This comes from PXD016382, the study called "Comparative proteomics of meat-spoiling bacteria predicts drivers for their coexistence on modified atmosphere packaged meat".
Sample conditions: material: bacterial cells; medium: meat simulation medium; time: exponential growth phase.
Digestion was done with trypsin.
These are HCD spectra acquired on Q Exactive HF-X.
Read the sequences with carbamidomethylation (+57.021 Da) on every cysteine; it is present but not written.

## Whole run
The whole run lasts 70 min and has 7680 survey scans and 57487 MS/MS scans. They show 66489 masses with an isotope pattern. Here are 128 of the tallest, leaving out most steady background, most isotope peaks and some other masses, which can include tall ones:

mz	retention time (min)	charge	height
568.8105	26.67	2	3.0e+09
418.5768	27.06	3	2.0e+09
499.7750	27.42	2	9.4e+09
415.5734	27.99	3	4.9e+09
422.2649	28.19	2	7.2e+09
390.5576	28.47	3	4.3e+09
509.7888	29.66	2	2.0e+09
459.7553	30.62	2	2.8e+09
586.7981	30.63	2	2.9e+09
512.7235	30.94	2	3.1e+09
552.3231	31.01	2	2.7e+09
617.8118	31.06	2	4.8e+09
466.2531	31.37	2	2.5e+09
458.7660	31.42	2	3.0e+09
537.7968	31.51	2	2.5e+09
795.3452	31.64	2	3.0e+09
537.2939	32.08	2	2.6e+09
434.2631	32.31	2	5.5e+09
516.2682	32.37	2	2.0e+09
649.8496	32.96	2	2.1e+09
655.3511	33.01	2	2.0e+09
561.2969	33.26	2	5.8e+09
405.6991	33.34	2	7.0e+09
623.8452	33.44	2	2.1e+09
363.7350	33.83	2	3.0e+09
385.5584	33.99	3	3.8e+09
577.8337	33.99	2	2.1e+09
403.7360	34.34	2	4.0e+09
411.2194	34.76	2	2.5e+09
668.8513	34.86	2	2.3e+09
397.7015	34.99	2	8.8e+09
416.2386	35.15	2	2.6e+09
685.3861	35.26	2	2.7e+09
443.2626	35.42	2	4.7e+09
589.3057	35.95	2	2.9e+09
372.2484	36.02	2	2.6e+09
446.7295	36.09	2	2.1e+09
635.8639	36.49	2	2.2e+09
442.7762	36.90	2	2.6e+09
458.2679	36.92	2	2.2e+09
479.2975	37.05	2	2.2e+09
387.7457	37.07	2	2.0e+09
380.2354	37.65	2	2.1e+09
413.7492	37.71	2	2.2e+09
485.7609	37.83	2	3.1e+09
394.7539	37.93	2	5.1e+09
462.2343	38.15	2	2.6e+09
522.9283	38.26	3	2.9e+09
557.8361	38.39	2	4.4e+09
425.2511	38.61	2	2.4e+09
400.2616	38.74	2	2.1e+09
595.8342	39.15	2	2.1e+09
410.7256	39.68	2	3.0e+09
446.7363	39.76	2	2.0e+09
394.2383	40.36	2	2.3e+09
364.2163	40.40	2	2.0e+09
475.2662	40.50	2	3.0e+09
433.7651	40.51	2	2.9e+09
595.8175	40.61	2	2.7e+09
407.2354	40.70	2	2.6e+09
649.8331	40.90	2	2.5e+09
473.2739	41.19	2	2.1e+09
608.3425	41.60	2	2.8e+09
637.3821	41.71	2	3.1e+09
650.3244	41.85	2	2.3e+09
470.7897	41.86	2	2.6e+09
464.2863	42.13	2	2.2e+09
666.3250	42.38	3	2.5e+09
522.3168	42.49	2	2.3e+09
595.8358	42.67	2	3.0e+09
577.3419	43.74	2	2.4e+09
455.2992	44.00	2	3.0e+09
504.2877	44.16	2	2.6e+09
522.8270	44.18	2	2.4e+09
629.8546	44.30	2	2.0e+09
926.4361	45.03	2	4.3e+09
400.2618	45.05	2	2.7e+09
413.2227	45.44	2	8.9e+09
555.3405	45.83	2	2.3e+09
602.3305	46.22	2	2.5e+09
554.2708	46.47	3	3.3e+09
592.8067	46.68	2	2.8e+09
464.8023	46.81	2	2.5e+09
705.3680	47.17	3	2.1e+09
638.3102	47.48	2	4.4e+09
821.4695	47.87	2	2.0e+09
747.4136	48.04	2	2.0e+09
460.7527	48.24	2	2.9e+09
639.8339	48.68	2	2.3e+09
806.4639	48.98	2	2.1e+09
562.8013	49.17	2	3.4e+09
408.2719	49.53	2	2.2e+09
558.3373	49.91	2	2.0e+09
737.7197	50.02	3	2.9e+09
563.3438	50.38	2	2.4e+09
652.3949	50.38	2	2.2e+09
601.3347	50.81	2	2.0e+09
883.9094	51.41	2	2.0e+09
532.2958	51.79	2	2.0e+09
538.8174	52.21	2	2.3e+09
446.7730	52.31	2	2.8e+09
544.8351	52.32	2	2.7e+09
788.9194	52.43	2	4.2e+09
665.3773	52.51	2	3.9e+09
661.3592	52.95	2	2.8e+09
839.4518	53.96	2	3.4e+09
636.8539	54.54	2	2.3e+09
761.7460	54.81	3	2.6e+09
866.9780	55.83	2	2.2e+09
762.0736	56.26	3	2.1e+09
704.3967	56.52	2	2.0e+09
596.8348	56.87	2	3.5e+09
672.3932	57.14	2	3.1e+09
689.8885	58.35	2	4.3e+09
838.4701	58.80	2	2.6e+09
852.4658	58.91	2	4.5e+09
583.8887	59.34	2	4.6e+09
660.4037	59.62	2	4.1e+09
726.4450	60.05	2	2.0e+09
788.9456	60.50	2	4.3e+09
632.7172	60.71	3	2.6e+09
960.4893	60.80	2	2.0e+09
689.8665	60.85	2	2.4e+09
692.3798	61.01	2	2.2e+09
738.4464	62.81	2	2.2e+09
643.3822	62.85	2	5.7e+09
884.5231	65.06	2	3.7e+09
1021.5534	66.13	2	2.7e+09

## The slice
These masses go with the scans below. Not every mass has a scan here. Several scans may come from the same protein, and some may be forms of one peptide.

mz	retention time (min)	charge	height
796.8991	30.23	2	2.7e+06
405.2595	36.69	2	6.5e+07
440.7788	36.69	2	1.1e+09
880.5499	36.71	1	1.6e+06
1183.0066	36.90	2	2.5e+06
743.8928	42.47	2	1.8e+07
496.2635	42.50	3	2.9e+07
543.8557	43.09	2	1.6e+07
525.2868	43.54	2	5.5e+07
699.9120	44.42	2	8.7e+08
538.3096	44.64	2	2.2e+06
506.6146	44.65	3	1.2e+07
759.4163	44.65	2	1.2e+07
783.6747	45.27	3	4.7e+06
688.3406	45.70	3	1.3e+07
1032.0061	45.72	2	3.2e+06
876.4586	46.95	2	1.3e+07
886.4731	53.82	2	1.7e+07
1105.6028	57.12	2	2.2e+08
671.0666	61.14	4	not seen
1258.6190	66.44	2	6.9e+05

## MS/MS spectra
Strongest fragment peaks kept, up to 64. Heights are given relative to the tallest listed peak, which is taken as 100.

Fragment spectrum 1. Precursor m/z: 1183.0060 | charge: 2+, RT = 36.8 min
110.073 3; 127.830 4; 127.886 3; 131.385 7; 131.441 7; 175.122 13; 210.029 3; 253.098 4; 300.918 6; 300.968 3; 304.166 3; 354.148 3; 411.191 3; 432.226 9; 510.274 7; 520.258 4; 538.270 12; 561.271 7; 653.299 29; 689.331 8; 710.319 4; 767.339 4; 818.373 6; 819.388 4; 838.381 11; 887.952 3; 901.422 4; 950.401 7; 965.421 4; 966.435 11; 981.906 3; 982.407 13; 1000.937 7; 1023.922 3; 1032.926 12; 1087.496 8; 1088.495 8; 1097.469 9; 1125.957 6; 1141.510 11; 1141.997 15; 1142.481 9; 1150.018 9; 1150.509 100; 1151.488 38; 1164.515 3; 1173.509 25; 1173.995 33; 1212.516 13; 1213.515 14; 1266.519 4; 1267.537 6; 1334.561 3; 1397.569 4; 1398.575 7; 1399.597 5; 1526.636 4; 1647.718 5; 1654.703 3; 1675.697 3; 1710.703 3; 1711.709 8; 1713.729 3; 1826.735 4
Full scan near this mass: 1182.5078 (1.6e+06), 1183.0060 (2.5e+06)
Best candidate: IGETHDGGAQM[Oxidation]DWM[Oxidation]DQEQER, 75%; or IGETHDGGAQMDW[Oxidation]M[Oxidation]DQEQER, 10%
These differ only in where the modification sits.
Annotated peaks for the leading candidate: Imm-H = 110.07; y1 = 175.12; y2 = 304.17; int THD = 354.15; y3 = 432.23; a5 = 510.27; b5-H2O = 520.26; b5 = 538.27; y4 = 561.27; b6 = 653.30; y5 = 689.33; b7 = 710.32; b8 = 767.34; b9 = 838.38; b10 = 966.44; b12-CH4SO = 1164.52; parent-H2O++ = 1174.00; b13-NH3 = 1397.57

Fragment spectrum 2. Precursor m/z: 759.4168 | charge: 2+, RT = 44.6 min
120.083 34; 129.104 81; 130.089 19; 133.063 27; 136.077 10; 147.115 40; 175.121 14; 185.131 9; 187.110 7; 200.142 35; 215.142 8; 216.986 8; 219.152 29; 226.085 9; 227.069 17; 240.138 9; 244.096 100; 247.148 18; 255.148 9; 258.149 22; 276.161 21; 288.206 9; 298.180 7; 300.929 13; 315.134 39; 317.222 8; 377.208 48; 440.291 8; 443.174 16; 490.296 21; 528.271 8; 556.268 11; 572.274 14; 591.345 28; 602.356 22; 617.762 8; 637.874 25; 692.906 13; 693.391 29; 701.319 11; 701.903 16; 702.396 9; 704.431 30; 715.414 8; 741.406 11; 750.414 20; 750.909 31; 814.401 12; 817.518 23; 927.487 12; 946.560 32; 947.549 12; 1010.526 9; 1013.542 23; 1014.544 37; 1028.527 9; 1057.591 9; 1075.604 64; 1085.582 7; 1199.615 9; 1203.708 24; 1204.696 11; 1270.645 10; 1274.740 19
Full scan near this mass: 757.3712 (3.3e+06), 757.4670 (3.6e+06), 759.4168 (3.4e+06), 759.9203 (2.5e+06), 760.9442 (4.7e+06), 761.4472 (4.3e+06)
Best candidate: DQAKEEILTLTEK, 99%
Annotated peaks: y1-H2O = 129.10; y1-NH3 = 130.09; y1 = 147.12; int AK = 200.14; int LT = 215.14; b2-H2O = 226.09; b2-NH3 = 227.07; b2 = 244.10; y2-H2O = 258.15; y2 = 276.16; b3 = 315.13; y3 = 377.21; y4 = 490.30; b5 = 572.27; y5 = 591.35; y10++ = 602.36; y11++ = 637.87; y12-H2O++ = 692.91; y12-NH3++ = 693.39; b6 = 701.32; y12++ = 701.90; y6 = 704.43; parent-H2O++ = 750.41; parent-NH3++ = 750.91; b7 = 814.40; y7 = 817.52; b8 = 927.49; y8 = 946.56; b9-H2O = 1010.53; b9 = 1028.53; y9-H2O = 1057.59; y9 = 1075.60; y10 = 1203.71; y11 = 1274.74

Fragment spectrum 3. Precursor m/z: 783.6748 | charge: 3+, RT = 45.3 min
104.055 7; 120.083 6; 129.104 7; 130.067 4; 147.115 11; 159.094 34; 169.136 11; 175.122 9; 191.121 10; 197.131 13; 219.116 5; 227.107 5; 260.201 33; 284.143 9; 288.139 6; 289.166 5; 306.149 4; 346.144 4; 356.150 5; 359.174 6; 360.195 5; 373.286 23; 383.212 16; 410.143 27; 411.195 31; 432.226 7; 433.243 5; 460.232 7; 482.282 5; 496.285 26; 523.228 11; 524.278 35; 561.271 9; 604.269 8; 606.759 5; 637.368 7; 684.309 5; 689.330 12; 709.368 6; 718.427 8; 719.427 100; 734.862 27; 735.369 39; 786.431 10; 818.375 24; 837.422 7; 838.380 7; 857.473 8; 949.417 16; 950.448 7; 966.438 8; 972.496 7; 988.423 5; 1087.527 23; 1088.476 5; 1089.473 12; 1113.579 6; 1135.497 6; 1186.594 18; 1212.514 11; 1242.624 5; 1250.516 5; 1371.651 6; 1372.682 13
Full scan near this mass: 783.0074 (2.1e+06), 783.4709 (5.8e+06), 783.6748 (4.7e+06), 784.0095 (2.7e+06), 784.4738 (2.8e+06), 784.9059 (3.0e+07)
Best candidate: IGETHDGGAQMDWM[Oxidation]DQEQER, 90%
Annotated peaks: Imm-M = 104.06; Imm-W = 159.09; y1 = 175.12; y3 = 432.23; y4 = 561.27; b12++ = 606.76; y5 = 689.33; b9 = 838.38; b10-NH3 = 949.42; b10 = 966.44; b12 = 1212.51
Apparently also in the isolation window: VPEEYLQFEGQTK (2+), giving y1 = 147.12; b2 = 197.13; y4 = 433.24; y7 = 837.42; y9 = 1113.58; y10 = 1242.62

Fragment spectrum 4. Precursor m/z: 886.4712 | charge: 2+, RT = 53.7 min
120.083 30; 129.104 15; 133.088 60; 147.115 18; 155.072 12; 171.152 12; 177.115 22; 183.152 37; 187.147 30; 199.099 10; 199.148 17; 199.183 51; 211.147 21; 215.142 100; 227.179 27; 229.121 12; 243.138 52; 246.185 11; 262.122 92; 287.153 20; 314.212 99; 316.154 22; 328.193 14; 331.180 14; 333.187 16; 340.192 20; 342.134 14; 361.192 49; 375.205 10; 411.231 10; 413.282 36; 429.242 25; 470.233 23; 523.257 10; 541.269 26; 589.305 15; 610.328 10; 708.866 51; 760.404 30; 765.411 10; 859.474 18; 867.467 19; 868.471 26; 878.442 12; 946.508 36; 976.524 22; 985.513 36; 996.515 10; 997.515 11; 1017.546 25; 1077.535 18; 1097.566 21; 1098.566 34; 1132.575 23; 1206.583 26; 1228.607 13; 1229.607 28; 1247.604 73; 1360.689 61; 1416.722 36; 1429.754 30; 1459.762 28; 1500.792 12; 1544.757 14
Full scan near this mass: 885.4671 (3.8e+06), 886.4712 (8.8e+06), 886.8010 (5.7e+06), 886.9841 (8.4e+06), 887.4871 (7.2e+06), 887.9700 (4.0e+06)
Best candidate: ELLPIEAQTQMEIEK, 90%
Annotated peaks: y1-H2O = 129.10; y1 = 147.12; a2 = 215.14; b2 = 243.14; y12++ = 708.87; y13++ = 765.41; y7 = 878.44; y9 = 1077.54; y10 = 1206.58; y12 = 1416.72
Apparently also in the isolation window: TLVVIDDASVNAEISAR (2+), giving b3 = 314.21; b4 = 413.28; y7 = 760.40; y8 = 859.47; y9 = 946.51; y10 = 1017.55; y11 = 1132.58; y12 = 1247.60; y13 = 1360.69; y14 = 1459.76

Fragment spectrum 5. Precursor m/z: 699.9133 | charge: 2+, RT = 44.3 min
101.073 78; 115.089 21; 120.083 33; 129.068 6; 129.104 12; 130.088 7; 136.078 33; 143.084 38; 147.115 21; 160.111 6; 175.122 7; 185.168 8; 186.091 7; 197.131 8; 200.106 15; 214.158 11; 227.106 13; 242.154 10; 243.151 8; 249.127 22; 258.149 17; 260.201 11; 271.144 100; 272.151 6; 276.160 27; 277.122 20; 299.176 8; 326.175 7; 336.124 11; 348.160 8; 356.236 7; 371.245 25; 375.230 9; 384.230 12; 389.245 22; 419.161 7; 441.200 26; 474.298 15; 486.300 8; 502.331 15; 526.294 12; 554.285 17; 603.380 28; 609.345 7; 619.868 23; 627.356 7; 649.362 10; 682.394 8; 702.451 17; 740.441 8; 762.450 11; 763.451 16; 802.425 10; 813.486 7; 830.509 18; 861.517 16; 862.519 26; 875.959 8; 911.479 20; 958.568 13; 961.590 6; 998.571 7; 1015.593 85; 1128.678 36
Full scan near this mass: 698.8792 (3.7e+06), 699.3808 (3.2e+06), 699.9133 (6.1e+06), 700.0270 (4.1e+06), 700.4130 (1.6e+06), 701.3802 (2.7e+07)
Best candidate: AAQLGQQVTLIEK, 99%
Annotated peaks: Imm-Q = 101.07; a2 = 115.09; y1-H2O = 129.10; y1-NH3 = 130.09; b2 = 143.08; y1 = 147.12; int GQ = 186.09; int AQ = 200.11; int QL-CO = 214.16; int QL = 242.15; a3 = 243.15; y2-H2O = 258.15; b3 = 271.14; y2 = 276.16; int QLG = 299.18; a4 = 356.24; b4 = 384.23; y3 = 389.25; y4 = 502.33; y5 = 603.38; y11-H2O++ = 619.87; y6 = 702.45; y7-NH3 = 813.49; y7 = 830.51; y8 = 958.57; y9-NH3 = 998.57; y9 = 1015.59; y10 = 1128.68
Apparently also in the isolation window: YGDTVVLTASVGSK (2+), giving b3 = 336.12; y7 = 649.36; y8 = 762.45; y9 = 861.52

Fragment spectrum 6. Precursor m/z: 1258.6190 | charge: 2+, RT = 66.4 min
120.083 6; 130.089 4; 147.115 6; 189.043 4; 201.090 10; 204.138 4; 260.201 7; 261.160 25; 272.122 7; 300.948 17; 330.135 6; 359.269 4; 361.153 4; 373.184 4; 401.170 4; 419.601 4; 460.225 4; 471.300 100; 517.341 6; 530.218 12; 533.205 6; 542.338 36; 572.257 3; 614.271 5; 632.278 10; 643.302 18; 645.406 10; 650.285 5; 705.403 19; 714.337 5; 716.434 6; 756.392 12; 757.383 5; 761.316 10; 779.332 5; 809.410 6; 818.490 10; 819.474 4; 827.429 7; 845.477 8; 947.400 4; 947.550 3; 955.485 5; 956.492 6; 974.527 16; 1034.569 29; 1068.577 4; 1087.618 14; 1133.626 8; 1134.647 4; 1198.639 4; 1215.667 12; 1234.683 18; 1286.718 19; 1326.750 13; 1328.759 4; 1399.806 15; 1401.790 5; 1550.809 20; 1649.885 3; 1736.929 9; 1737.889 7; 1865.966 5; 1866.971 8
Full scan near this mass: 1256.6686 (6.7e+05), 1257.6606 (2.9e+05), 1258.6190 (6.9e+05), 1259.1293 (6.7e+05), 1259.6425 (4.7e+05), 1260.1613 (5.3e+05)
Best candidate: no peptide assigned

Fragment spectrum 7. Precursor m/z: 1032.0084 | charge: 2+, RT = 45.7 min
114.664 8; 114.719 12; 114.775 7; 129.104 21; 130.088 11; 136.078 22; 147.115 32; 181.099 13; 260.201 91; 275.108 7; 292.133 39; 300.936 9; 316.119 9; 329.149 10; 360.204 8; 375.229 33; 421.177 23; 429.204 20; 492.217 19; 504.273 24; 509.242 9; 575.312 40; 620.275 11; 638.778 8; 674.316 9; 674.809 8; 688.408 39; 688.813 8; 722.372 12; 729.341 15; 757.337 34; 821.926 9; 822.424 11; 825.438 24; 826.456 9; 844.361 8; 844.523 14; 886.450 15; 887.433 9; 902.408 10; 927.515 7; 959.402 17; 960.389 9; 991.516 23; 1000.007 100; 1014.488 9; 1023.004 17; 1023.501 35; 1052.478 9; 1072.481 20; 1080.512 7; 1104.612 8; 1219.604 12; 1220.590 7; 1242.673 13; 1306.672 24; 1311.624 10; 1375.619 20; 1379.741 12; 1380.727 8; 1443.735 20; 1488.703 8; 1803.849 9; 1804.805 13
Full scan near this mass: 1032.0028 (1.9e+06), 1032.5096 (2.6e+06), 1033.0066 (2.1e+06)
Best candidate: YQEAQHSDIM[Oxidation]GVLAEDIK, 99%
Annotated peaks: y1-H2O = 129.10; y1-NH3 = 130.09; Imm-Y = 136.08; y1 = 147.12; y2 = 260.20; b2-NH3 = 275.11; b2 = 292.13; int AED = 316.12; int QEA = 329.15; y3 = 375.23; b3 = 421.18; int LAED = 429.20; b4 = 492.22; y4 = 504.27; y5 = 575.31; b5 = 620.28; b11++ = 638.78; y13++ = 722.37; a6 = 729.34; b6 = 757.34; y15++ = 821.93; y15++ isotope = 822.42; b7 = 844.36; y16++ = 886.45; b16++ = 902.41; b8 = 959.40; y9 = 991.52; parent-CH4SO++ = 1000.01; parent-H2O++ = 1023.00; parent-NH3++ = 1023.50; b9 = 1072.48; y10 = 1104.61; y12-CH4SO = 1242.67; y12 = 1306.67; b12 = 1375.62; y13-CH4SO = 1379.74; y13 = 1443.74; b13 = 1488.70

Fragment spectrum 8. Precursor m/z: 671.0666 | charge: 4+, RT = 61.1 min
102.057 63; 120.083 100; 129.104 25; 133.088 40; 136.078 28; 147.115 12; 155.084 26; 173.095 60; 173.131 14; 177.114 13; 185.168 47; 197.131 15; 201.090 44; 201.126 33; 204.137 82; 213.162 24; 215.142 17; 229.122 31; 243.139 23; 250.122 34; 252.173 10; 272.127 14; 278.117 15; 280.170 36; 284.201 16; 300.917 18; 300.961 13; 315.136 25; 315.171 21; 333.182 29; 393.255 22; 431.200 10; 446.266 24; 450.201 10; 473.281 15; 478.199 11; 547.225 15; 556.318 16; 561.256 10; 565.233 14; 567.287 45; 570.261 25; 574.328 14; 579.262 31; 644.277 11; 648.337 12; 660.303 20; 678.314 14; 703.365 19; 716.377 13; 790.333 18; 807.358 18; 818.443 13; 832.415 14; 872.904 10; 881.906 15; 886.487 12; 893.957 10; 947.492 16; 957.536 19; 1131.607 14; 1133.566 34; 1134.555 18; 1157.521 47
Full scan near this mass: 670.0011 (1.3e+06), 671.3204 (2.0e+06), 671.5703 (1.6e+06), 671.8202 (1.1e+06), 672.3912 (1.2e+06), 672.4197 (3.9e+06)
Best candidate: not identified

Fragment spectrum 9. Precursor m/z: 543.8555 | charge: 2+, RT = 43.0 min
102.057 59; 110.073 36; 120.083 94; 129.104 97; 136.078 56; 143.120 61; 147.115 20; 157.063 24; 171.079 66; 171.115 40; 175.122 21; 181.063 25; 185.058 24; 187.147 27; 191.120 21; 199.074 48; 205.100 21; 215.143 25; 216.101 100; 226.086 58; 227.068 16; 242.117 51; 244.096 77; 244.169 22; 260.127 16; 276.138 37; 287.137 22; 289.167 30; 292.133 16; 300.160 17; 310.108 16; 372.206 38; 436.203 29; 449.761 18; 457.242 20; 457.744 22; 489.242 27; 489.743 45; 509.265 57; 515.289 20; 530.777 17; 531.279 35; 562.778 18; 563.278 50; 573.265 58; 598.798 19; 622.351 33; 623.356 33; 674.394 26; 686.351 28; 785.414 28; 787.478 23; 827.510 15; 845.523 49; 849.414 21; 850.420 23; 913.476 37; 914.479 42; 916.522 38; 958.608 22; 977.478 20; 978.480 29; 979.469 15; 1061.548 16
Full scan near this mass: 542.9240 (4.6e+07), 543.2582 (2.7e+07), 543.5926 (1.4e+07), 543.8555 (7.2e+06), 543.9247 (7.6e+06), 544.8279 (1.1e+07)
Best candidate: KLTSGVAGLLK, 60%
Annotated peaks: y1 = 147.12; b9 = 827.51; y9 = 845.52; y10 = 958.61

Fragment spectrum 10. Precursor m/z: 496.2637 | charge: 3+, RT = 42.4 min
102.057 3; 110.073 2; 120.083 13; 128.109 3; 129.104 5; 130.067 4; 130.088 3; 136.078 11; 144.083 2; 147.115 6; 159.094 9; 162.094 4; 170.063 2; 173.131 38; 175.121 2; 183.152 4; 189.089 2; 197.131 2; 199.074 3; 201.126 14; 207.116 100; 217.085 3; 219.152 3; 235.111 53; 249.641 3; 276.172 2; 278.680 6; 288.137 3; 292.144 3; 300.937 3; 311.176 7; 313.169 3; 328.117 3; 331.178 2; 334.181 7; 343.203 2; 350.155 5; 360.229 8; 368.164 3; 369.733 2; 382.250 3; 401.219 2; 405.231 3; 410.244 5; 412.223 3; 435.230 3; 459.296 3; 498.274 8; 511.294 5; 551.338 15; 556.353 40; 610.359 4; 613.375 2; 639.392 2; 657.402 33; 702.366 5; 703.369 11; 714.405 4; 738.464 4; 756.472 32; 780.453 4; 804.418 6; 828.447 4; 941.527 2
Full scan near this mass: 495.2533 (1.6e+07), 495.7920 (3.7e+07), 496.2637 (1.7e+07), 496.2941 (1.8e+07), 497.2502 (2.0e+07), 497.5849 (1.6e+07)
Best candidate: SIESELNYPGHIK, 99%
Annotated peaks: Imm-E = 102.06; Imm-H = 110.07; y1-H2O = 129.10; y1-NH3 = 130.09; Imm-Y = 136.08; y1 = 147.12; a2 = 173.13; b2 = 201.13; y5++ = 276.17; y5 = 551.34; y6 = 714.41; y7 = 828.45; y8 = 941.53
Apparently also in the isolation window: SFVTPVNVK (2+), giving b2 = 235.11; b3 = 334.18; y3 = 360.23; b4 = 435.23; y4 = 459.30; y5 = 556.35; y6 = 657.40; y7 = 756.47

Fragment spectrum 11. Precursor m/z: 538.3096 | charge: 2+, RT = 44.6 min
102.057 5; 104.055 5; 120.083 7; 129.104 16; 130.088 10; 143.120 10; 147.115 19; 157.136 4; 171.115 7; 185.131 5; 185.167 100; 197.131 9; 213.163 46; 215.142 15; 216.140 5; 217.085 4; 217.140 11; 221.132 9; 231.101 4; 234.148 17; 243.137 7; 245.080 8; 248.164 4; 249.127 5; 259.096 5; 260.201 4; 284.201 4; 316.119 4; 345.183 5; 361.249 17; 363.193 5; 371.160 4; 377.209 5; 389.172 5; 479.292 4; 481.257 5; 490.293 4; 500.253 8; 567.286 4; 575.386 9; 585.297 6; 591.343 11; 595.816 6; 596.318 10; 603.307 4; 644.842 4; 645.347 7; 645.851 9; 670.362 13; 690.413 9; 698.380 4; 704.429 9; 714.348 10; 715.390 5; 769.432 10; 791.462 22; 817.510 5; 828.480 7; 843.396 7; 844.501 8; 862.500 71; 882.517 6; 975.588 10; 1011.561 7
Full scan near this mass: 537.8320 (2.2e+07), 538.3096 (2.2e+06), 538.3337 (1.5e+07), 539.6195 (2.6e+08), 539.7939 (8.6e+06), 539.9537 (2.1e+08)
Compared with scan 2, this peptide measures about 442.21 Da lighter. Shared peaks include that scan's y1, y3, y4, y5, y6 and y7.
Best candidate: EEILTLTEK, 90%
Annotated peaks: a1 = 102.06; y1-H2O = 129.10; y1-NH3 = 130.09; y1 = 147.12; a2 = 231.10; b2 = 259.10; y3 = 377.21; y4 = 490.29; y5 = 591.34; y6 = 704.43; y7 = 817.51
Apparently also in the isolation window: VLATDTITLK (2+), giving b2 = 213.16; y2 = 260.20; b3 = 284.20; y3 = 361.25; y5 = 575.39; y6 = 690.41; y7 = 791.46; y8 = 862.50; y9 = 975.59

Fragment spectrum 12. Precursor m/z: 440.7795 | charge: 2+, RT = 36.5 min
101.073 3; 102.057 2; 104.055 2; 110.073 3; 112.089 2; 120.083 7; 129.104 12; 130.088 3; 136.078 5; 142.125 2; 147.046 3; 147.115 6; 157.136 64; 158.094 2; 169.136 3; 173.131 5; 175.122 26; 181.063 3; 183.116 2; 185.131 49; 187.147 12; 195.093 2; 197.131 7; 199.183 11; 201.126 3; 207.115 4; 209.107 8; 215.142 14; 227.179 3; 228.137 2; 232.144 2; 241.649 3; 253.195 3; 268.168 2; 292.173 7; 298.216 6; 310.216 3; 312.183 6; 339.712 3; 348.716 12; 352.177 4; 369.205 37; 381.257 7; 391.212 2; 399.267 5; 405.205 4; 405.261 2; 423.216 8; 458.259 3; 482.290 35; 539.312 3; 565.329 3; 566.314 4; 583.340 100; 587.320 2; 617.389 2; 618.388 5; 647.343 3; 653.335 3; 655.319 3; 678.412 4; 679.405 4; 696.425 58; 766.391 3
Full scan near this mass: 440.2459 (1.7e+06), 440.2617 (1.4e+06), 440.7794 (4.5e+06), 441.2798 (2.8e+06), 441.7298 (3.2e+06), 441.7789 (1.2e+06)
Best candidate: ALITIGHR, 99%
Annotated peaks: Imm-H = 110.07; Imm-R-NH3 = 112.09; a2 = 157.14; y1-NH3 = 158.09; y1 = 175.12; b2 = 185.13; int IT-CO = 187.15; int GH = 195.09; int IT-H2O = 197.13; int LI-CO = 199.18; int IT = 215.14; int LI = 227.18; y4++ = 241.65; y5++ = 292.17; b3 = 298.22; y2 = 312.18; y6-H2O++ = 339.71; y6++ = 348.72; y3-NH3 = 352.18; y3 = 369.21; b4-H2O = 381.26; b4 = 399.27; y7++ = 405.26; y4 = 482.29; y5-H2O = 565.33; y5-NH3 = 566.31; y5 = 583.34; y6-H2O = 678.41; y6-NH3 = 679.41; y6 = 696.43

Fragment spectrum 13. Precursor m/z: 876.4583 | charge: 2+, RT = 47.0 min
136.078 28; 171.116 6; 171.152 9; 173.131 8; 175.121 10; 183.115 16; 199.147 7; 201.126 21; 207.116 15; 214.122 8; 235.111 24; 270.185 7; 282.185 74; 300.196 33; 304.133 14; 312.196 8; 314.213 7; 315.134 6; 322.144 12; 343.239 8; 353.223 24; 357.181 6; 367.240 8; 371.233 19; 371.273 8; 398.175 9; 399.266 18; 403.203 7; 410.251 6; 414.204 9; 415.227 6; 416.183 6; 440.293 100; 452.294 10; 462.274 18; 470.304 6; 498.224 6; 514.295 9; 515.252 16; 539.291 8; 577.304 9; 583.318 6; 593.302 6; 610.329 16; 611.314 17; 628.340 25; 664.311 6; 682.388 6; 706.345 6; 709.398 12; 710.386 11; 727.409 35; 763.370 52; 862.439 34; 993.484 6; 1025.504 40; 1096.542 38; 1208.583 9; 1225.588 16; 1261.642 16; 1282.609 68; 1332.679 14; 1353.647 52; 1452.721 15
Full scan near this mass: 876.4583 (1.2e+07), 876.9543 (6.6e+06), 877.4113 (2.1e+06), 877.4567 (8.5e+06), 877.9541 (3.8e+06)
Best candidate: VTVVAGEAYVGEDSSIR, 99%
Annotated peaks: Imm-Y = 136.08; int VA = 171.12; int VV-CO = 171.15; a2 = 173.13; y1 = 175.12; b2-H2O = 183.12; int VV = 199.15; b2 = 201.13; int AY-CO = 207.12; int AY = 235.11; int VVA = 270.19; b3-H2O = 282.19; b3 = 300.20; int VAGE = 357.18; int TVVA = 371.23; a4 = 371.27; b4 = 399.27; b5-H2O = 452.29; y4 = 462.27; b5 = 470.30; y5 = 577.30; y6 = 706.35; b8-H2O = 709.40; b8 = 727.41; y7 = 763.37; y8 = 862.44; y9 = 1025.50; y10 = 1096.54; y11 = 1225.59; y12 = 1282.61; y13 = 1353.65; y14 = 1452.72

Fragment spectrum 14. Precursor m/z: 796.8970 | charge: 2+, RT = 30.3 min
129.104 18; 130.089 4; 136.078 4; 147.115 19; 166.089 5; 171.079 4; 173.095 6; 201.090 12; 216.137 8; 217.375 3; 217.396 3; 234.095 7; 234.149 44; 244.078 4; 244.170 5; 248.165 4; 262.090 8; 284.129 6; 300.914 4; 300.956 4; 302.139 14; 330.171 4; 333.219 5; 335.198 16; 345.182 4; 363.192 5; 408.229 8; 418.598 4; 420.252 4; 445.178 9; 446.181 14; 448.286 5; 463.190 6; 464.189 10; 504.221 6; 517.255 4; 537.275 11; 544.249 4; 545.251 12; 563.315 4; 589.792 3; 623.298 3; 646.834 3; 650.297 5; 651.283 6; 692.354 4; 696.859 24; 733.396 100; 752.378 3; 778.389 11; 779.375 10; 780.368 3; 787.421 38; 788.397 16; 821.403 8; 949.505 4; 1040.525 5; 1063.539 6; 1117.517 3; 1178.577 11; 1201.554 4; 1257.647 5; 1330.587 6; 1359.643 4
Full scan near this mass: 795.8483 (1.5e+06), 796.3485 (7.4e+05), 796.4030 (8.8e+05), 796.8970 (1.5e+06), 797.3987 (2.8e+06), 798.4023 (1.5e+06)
Best candidate: AETLDNKEESLESK, 99%
Annotated peaks: y1-H2O = 129.10; y1-NH3 = 130.09; y1 = 147.12; a2 = 173.10; b2 = 201.09; y2-H2O = 216.14; y2 = 234.15; b3-H2O = 284.13; b3 = 302.14; int TLD = 330.17; y3-H2O = 345.18; y3 = 363.19; y5 = 563.32; y10++ = 589.79; y6 = 692.35; y12++ = 696.86; y13-H2O++ = 752.38; y7 = 821.40; y8 = 949.51; y9 = 1063.54; b10 = 1117.52; y10 = 1178.58; b12 = 1359.64

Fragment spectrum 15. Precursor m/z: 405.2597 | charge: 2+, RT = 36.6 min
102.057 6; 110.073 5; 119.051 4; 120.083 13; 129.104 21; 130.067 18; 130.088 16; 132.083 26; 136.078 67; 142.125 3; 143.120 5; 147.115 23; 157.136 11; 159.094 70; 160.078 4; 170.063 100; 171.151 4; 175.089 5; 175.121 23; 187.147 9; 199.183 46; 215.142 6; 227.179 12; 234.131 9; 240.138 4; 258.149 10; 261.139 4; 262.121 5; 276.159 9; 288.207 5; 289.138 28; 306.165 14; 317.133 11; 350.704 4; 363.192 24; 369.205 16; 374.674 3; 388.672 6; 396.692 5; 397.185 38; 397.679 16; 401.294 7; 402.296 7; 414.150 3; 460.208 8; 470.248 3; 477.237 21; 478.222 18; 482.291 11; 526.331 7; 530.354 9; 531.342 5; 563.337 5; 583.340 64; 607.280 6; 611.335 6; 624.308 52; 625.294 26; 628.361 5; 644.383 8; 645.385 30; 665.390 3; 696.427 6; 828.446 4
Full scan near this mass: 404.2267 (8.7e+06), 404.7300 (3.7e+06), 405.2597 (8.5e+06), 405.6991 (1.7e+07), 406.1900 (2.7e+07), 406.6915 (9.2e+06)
Relative to scan 12, the neutral mass is about 71.04 Da lighter. The two peak together, so the shorter may have broken off the longer in the ion source. Recurring here: that scan's y1, y3, y4, y5 and y6. Moved by the same mass: that scan's b3 to 227.18 (b2 here).
Best candidate: LITIGHR, 98%
Annotated peaks: Imm-H = 110.07; y1 = 175.12; a2 = 199.18; b2 = 227.18; y3 = 369.21; y4 = 482.29; y5 = 583.34; y6 = 696.43

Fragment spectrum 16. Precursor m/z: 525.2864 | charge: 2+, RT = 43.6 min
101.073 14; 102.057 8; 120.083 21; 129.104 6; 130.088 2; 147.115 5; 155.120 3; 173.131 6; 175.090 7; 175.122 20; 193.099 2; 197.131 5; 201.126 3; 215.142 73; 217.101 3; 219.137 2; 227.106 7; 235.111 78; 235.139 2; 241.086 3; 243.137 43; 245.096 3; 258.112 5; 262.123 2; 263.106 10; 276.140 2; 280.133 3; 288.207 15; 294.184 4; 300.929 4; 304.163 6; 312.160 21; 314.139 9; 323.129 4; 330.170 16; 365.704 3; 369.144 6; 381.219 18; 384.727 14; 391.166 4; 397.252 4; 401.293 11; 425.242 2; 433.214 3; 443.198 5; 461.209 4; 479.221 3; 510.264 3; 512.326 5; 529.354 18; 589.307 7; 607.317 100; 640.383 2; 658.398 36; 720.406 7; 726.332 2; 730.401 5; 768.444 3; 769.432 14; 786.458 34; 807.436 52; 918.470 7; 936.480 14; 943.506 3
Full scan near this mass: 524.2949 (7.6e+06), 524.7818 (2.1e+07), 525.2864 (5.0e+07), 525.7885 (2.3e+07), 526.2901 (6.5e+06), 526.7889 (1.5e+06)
Best candidate: LESIPESFK, 99%
Annotated peaks: Imm-E = 102.06; Imm-F = 120.08; y1-H2O = 129.10; y1-NH3 = 130.09; y1 = 147.12; int SI-CO = 173.13; int SI = 201.13; a2 = 215.14; int SF-H2O = 217.10; int PE = 227.11; int SF = 235.11; b2 = 243.14; y2 = 294.18; y5++ = 304.16; b3-H2O = 312.16; int PES = 314.14; b3 = 330.17; y3 = 381.22; b4-H2O = 425.24; int PESF = 461.21; y4 = 510.26; y5-H2O = 589.31; y5 = 607.32; y6 = 720.41; y7 = 807.44; y8-H2O = 918.47; y8 = 936.48

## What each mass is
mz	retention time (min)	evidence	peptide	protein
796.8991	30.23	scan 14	AETLDNKEESLESK	rny
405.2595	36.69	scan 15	LITIGHR	lpdA
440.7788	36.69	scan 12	ALITIGHR	lpdA
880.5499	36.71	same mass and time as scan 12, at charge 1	ALITIGHR	lpdA
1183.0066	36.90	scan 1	IGETHDGGAQM[Oxidation]DWM[Oxidation]DQEQER (site uncertain)	fusA
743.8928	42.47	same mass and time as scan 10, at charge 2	SIESELNYPGHIK	rny
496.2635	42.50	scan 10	SIESELNYPGHIK	rny
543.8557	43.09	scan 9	KLTSGVAGLLK (uncertain)	lpdA, if the peptide is right
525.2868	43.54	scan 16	LESIPESFK	rny
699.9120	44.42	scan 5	AAQLGQQVTLIEK	lpdA
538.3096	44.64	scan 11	EEILTLTEK	rny
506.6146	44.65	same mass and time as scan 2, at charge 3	DQAKEEILTLTEK	rny
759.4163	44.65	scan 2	DQAKEEILTLTEK	rny
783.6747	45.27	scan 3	IGETHDGGAQMDWM[Oxidation]DQEQER	fusA
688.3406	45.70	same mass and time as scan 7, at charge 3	YQEAQHSDIM[Oxidation]GVLAEDIK	lpdA
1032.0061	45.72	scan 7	YQEAQHSDIM[Oxidation]GVLAEDIK	lpdA
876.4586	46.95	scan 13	VTVVAGEAYVGEDSSIR	lpdA
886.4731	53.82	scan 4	ELLPIEAQTQMEIEK	Peptidase S54 rhomboid domain-containing protein (A0A1D2LBJ5)
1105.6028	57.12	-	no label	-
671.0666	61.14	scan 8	no label	-
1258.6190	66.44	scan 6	no label	-

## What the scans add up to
- Scans 2, 10, 11, 14 and 16: 5 peptides of Ribonuclease Y (rny, A0A1D2LR56). These scans cover residues 102-115, 153-165, 448-456 and 494-506 of its 520 residues.
- Scans 5, 7, 12, 13 and 15: 5 peptides of Dihydrolipoyl dehydrogenase (lpdA, A0A1D2LH46). These scans cover residues 28-40, 57-82 and 112-128 of its 467 residues. Scan 9 may belong here too.